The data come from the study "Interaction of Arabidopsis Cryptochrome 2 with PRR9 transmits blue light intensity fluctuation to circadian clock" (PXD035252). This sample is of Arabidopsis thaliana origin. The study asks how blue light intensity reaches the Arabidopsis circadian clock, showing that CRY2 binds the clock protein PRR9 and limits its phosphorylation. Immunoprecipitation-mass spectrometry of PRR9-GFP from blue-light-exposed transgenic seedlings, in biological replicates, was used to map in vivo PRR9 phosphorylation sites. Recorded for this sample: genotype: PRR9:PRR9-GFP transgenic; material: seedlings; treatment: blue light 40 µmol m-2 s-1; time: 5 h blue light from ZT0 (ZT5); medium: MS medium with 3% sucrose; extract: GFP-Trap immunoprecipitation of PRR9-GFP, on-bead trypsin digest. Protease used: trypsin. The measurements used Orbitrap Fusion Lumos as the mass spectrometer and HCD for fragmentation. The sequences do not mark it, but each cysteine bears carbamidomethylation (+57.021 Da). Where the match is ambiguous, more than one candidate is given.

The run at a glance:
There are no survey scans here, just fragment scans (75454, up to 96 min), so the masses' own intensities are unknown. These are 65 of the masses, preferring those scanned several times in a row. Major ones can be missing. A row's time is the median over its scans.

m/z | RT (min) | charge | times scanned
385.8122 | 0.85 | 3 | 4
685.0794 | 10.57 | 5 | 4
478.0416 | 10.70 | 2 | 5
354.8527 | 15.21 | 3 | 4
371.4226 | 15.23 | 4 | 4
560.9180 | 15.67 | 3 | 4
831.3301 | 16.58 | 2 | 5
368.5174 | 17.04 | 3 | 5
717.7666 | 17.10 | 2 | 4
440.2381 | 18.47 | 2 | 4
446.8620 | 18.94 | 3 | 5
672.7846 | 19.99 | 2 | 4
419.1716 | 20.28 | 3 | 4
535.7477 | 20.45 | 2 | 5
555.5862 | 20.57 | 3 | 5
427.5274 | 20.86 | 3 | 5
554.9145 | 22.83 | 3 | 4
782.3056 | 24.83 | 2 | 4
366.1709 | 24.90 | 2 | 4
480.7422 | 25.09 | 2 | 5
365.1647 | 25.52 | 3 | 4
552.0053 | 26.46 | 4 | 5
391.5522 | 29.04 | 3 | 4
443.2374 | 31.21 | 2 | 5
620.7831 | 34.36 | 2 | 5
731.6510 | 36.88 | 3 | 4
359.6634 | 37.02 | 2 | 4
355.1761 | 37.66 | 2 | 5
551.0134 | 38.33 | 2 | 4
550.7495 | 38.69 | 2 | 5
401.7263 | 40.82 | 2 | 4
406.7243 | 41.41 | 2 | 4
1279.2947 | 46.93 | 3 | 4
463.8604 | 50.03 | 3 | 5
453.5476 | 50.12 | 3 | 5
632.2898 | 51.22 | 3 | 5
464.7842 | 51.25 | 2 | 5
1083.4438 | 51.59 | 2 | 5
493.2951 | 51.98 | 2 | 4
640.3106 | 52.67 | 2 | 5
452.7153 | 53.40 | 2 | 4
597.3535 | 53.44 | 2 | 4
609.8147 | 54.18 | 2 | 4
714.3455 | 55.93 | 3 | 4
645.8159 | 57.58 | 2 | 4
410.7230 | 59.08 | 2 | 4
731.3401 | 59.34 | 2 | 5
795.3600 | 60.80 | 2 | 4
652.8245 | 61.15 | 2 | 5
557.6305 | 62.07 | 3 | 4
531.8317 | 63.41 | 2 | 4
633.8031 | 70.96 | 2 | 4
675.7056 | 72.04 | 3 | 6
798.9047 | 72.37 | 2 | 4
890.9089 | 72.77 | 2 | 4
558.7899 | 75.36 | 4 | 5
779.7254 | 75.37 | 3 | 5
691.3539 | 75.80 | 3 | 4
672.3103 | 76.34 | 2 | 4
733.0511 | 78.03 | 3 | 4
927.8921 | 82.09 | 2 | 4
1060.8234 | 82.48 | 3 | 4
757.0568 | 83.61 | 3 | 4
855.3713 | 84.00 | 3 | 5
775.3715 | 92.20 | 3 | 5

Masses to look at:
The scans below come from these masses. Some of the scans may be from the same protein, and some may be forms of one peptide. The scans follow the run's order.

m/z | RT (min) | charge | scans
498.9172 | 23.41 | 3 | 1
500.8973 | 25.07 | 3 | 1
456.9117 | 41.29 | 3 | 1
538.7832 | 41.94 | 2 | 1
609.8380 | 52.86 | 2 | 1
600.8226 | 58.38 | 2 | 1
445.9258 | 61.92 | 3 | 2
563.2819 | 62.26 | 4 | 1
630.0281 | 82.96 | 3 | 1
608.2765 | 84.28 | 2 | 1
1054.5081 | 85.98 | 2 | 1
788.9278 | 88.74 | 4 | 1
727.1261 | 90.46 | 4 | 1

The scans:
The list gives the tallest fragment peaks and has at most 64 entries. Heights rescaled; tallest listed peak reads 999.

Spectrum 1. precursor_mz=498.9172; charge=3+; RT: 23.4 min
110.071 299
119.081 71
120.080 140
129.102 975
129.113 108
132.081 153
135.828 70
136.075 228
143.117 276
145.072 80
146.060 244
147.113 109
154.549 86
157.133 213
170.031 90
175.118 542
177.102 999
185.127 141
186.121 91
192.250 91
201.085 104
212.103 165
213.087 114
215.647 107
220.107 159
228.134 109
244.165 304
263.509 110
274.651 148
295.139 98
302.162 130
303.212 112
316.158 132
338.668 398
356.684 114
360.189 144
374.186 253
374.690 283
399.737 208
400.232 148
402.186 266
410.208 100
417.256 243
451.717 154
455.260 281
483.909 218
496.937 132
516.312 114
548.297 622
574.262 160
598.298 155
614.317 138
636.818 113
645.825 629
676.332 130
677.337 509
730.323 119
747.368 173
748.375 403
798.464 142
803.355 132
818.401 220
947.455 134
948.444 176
Best candidate: none found

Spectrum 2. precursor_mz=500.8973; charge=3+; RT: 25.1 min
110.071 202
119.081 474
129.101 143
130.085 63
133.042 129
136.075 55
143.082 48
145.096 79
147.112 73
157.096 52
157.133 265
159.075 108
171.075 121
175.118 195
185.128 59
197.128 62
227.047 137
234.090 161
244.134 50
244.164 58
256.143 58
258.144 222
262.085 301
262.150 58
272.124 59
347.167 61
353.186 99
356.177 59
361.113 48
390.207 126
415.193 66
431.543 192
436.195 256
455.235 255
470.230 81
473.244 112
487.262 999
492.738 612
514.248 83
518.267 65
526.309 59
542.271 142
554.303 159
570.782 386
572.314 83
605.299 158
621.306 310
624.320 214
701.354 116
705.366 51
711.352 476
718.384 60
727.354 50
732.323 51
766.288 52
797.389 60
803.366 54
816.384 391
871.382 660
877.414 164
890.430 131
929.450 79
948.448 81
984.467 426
Best candidate: CEALHGDISQSQR [90%]
Fragment ions: imm H 110.071, a1 133.042, y1 175.118, a2 262.085, b3 361.113, y3 390.207, y9²⁺ 514.248, y4 518.267, y10²⁺ 570.782, y5 605.299, y6-NH3 701.354, y6 718.384, y7-NH3 816.384, y8 890.430
Apparently also in the isolation window: TCTGVLCSHPQSR, charge 3, m/z 501.57; its peaks: y2 262.150, y4 487.262, y5 624.320, y6 711.352, y7 871.382, y8 984.467

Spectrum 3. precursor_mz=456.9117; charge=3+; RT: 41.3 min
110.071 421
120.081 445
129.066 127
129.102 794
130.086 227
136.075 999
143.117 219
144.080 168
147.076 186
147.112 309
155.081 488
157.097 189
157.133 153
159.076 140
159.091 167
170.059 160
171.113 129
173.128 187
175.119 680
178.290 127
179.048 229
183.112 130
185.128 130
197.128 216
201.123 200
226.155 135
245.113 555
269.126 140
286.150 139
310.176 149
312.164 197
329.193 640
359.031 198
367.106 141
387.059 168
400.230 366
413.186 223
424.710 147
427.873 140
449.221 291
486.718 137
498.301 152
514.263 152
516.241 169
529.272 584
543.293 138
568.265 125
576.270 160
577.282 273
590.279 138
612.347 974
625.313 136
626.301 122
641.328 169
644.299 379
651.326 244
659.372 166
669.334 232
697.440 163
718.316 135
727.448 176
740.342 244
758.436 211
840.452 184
Best candidate: LREVNIDEAPGR [99%]
Fragment ions: y1 175.119, y3-NH3 312.164, y3 329.193, y4 400.230, b4 498.301, y5 529.272, b5 612.347, y6 644.299, b7 840.452

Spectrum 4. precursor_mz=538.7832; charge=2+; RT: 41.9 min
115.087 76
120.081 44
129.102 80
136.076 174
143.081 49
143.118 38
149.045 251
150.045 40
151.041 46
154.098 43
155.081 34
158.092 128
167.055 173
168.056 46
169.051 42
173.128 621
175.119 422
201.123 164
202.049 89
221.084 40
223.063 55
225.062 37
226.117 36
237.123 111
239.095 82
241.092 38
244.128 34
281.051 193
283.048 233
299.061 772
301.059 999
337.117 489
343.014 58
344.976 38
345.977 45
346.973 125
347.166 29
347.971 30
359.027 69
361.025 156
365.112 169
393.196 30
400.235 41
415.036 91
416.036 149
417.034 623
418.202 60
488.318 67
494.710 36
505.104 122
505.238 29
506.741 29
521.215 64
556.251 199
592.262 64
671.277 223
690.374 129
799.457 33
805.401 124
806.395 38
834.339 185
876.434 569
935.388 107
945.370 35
Best candidate: TVADSDSIIR [98%]
Fragment ions: y1-NH3 158.092, a2 173.128, y1 175.119, b2 201.123, y4 488.318, y6 690.374, y7 805.401, y8 876.434

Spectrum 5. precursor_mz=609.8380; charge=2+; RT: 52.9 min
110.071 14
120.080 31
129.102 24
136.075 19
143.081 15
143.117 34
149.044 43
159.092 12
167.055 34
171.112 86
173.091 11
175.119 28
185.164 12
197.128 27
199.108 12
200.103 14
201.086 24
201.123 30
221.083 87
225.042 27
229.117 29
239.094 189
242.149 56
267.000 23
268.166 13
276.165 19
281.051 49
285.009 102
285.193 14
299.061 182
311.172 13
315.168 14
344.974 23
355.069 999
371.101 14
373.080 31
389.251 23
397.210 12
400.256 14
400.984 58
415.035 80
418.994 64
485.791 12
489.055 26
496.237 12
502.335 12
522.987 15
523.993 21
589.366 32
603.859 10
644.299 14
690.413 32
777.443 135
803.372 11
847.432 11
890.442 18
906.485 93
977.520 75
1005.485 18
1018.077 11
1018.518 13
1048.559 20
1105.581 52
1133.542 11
Best candidate: LGAAESTSLITR [99%]
Fragment ions: a2 143.117, b2 171.112, y1 175.119, internal GAA 200.103, b3 242.149, y2 276.165, y3 389.251, y4 502.335, y5 589.366, y6 690.413, y7 777.443, y8 906.485, y9 977.520, y10 1048.559, y11 1105.581

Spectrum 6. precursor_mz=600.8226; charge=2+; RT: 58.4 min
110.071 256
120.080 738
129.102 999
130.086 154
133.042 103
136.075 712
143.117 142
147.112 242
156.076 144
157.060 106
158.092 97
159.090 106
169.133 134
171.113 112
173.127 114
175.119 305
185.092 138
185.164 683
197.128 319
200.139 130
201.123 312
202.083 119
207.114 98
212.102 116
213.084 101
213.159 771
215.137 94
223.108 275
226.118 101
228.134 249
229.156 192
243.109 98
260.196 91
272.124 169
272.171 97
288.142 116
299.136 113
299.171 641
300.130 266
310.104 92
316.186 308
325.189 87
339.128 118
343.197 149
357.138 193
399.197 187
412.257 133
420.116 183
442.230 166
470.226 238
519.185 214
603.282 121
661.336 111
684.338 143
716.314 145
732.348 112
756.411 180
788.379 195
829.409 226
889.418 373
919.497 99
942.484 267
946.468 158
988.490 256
Best candidate: IVVTGGAGFVGSH [99%]
Fragment ions: imm H 110.071, imm F 120.080, y1 156.076, a2 185.164, b2 213.159, y2 243.109, y3 300.130, y4 399.197, y6 603.282, y9 788.379, y10 889.418, y11 988.490

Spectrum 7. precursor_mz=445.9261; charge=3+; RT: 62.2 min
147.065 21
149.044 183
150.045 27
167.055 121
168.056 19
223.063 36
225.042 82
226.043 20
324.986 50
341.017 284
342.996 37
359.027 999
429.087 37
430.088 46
Best candidate: ASIIGPLVTEHAK [60%]
Fragment ions: none

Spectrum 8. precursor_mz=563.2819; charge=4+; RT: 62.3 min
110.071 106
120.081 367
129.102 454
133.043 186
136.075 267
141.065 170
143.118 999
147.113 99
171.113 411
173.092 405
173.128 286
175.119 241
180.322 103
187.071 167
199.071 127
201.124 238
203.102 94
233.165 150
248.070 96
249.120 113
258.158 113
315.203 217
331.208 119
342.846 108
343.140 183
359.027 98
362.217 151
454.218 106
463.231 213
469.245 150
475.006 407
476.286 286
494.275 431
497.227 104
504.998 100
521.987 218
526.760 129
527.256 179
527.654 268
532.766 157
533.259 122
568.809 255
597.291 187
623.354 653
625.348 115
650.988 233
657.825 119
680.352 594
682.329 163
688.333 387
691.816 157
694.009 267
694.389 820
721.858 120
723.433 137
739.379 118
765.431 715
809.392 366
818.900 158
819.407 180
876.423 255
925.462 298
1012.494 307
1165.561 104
Best candidate: AVESLNGHKFDDKEWYVGR [90%]
Fragment ions: imm H 110.071, imm F 120.081, imm Y 136.075, a2 143.118, b2 171.113, y1 175.119, y3 331.208, y7²⁺ 469.245, y4 494.275, y8²⁺ 526.760, y12³⁺ 527.256, b6-NH3 597.291, y16³⁺ 650.988, y5 680.352, y17³⁺ 694.009, y11²⁺ 721.858, y6 809.392, y13²⁺ 818.900, y13²⁺ 13C 819.407

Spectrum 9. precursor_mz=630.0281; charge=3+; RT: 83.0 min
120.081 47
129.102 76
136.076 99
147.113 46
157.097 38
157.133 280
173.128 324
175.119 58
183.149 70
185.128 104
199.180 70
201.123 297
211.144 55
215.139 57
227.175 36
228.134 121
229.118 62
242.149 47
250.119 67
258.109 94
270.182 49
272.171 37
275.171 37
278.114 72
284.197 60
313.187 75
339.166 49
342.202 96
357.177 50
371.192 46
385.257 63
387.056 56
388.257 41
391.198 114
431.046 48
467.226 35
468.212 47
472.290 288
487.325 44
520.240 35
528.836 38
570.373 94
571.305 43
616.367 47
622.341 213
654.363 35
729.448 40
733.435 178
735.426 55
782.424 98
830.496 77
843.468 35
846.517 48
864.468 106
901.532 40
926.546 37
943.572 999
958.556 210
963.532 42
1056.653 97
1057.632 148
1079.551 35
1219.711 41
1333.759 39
Best candidate: AIQELNYIPLYGKPIR [99%]
Fragment ions: imm Y 136.076, a2 157.133, y1 175.119, internal IP-CO 183.149, b2 185.128, internal IP 211.144, internal LN 228.134, internal IQ 242.149, internal NY-CO 250.119, internal QE 258.109, internal NY 278.114, b3 313.187, internal ELN-H2O 339.166, internal ELN 357.177, internal IQE 371.192, y3 385.257, internal LNY 391.198, y8²⁺ 472.290, internal ELNY 520.240, y9²⁺ 528.836, y5 570.373, y6 733.435, y14-H2O²⁺ 843.468, y7 846.517, y8-NH3 926.546, y8 943.572, y9 1056.653, y10 1219.711, y11 1333.759
Apparently also in the isolation window: SIVGATLEVIQK, charge 2, m/z 629.37; its peaks: y1 147.113, b2 201.123, y2 275.171, y3 388.257, y4 487.325, y5 616.367, y6 729.448, y7 830.496, y8 901.532, y9 958.556, y10 1057.632

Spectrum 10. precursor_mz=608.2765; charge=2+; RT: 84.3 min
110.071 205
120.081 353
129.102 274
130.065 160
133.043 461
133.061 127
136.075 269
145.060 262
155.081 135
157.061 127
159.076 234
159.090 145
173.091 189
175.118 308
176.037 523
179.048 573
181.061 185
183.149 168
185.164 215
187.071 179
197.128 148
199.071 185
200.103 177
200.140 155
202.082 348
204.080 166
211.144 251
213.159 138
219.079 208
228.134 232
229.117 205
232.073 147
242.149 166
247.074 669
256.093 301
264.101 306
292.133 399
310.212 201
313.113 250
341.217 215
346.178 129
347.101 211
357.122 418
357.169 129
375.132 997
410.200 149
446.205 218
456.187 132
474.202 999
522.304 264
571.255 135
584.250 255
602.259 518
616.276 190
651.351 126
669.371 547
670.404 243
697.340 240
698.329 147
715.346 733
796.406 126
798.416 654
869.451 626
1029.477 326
Best candidate: DACAEFSFLR [99%]
Fragment ions: imm F 120.081, imm C(cam) 133.043, a2 159.076, y1 175.118, b2 187.071, b3 347.101, y4 522.304, y5 669.371, y6 798.416, y7 869.451, y8 1029.477

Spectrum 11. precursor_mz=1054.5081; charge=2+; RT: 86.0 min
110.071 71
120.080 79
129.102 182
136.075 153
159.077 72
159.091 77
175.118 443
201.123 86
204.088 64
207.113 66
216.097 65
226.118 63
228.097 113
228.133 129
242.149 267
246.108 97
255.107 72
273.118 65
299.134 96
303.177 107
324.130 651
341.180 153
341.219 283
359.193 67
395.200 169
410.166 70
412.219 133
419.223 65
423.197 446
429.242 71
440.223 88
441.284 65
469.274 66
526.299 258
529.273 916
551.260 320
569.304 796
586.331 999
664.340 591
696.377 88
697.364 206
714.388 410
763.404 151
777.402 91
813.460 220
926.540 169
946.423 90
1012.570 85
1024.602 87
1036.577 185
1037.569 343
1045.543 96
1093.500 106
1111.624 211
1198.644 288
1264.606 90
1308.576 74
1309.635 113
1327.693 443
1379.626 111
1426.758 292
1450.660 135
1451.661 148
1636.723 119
Best candidate: SASLIWAASQFGSTGDPEQR [99%]
Fragment ions: imm F 120.080, b2 159.077, imm W 159.091, y1 175.118, b3-H2O 228.097, b3 246.108, y2 303.177, b4-H2O 341.180, b4 359.193, y4 529.273, y9 946.423, y10 1093.500, y12 1308.576, y13 1379.626, y14 1450.660, y14 13C 1451.661, y15 1636.723

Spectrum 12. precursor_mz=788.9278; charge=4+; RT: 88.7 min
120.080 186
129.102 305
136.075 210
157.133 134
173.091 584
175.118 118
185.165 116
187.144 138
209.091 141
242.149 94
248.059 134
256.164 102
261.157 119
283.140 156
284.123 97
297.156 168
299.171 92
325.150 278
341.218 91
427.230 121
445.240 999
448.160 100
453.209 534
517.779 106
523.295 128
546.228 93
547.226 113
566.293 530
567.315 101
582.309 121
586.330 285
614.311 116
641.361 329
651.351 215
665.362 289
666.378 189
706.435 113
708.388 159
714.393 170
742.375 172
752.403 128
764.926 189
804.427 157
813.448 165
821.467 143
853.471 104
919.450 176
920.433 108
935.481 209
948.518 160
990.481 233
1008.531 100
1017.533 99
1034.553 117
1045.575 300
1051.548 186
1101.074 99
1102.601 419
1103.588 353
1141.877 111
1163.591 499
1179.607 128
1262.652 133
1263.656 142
Best candidate: ALGDQLVVGVVSDEEIIANKGPPVTPLHER [90%]
Fragment ions: a2 157.133, y1 175.118, b3 242.149, internal VVG 256.164, internal IAN 299.171, internal QLV 341.218, y9²⁺ 523.295, y5 651.351, y13²⁺ 708.388, y6 752.403, y14²⁺ 764.926, y15²⁺ 821.467, b9 853.471, y8 948.518, b20-NH3²⁺ 1017.533, y9 1045.575, y19²⁺ 1051.548, y20²⁺ 1101.074, y10 1102.601
Apparently also in the isolation window: APAVLDVGPDVEVLADYPVPSNK, charge 3, m/z 789.08; its peaks: y4 445.240, y6 641.361, b7 666.378, y8 919.450, b10 935.481, y9 990.481, b11 1034.553, b12 1163.591, b13 1262.652

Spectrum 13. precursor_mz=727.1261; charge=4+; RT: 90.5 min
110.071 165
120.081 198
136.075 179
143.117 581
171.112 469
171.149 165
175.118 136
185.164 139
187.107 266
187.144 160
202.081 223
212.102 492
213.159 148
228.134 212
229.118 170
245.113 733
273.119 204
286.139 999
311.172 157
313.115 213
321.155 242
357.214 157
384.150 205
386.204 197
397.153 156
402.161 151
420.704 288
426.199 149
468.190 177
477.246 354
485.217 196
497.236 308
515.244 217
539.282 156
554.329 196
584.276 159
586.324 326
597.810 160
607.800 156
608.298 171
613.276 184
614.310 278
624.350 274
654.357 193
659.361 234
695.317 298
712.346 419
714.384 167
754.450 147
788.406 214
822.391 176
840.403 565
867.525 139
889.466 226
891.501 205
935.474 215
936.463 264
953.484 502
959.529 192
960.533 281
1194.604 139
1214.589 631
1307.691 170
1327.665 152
Best candidate: GLDVPNVDLIIHYELPNNTETFVHR [90%]
Fragment ions: imm H 110.071, imm F 120.081, imm Y 136.075, a2 143.117, b2 171.112, y1 175.118, b3 286.139, internal VPN 311.172, internal DVPN 426.199, internal PNVDL 539.282, y10²⁺ 607.800, y10²⁺ 13C 608.298, y5 659.361, y6 788.406, y15²⁺ 935.474, y10 1214.589, y11 1327.665

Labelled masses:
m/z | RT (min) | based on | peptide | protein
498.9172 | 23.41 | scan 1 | not assigned | -
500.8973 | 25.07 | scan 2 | CEALHGDISQSQR | RH53
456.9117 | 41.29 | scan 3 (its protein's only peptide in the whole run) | LREVNIDEAPGR | MAGL15 (rests on one peptide)
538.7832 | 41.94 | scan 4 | TVADSDSIIR | Uncharacterized protein AT4g27750 (Q9T097)
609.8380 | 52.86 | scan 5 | LGAAESTSLITR | UXS1
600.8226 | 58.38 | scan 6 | IVVTGGAGFVGSH | UXS1
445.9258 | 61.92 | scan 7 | ASIIGPLVTEHAK (uncertain) | RH53, if the peptide is right
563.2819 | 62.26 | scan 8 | AVESLNGHKFDDKEWYVGR | PAB2
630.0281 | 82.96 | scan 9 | AIQELNYIPLYGKPIR | PAB2
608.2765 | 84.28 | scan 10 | DACAEFSFLR | Uncharacterized protein AT4g27750 (Q9T097)
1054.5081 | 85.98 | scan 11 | SASLIWAASQFGSTGDPEQR | Uncharacterized protein AT4g27750 (Q9T097)
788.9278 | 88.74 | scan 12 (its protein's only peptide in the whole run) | ALGDQLVVGVVSDEEIIANKGPPVTPLHER | PECT1 (rests on one peptide)
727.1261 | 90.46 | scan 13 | GLDVPNVDLIIHYELPNNTETFVHR | RH53

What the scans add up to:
- Scans 2 and 13: 2 peptides of DEAD-box ATP-dependent RNA helicase 53, mitochondrial (RH53, Q9LUW5). These scans cover residues 375-387 and 411-435 of its 616 residues. Scan 7 may belong here too.
- Scans 4, 10 and 11: 3 peptides of Uncharacterized protein AT4g27750 (At4g27750, Q9T097). These scans cover residues 61-70, 83-92 and 287-306 of its 324 residues.
- Scans 5 and 6: 2 peptides of UDP-glucuronic acid decarboxylase 1 (UXS1, Q8VZC0). These scans cover residues 72-83 and 122-134 of its 435 residues.
- Scans 8 and 9: 2 peptides of Polyadenylate-binding protein 2 (PAB2, P42731). These scans cover residues 93-108 and 271-289 of its 629 residues.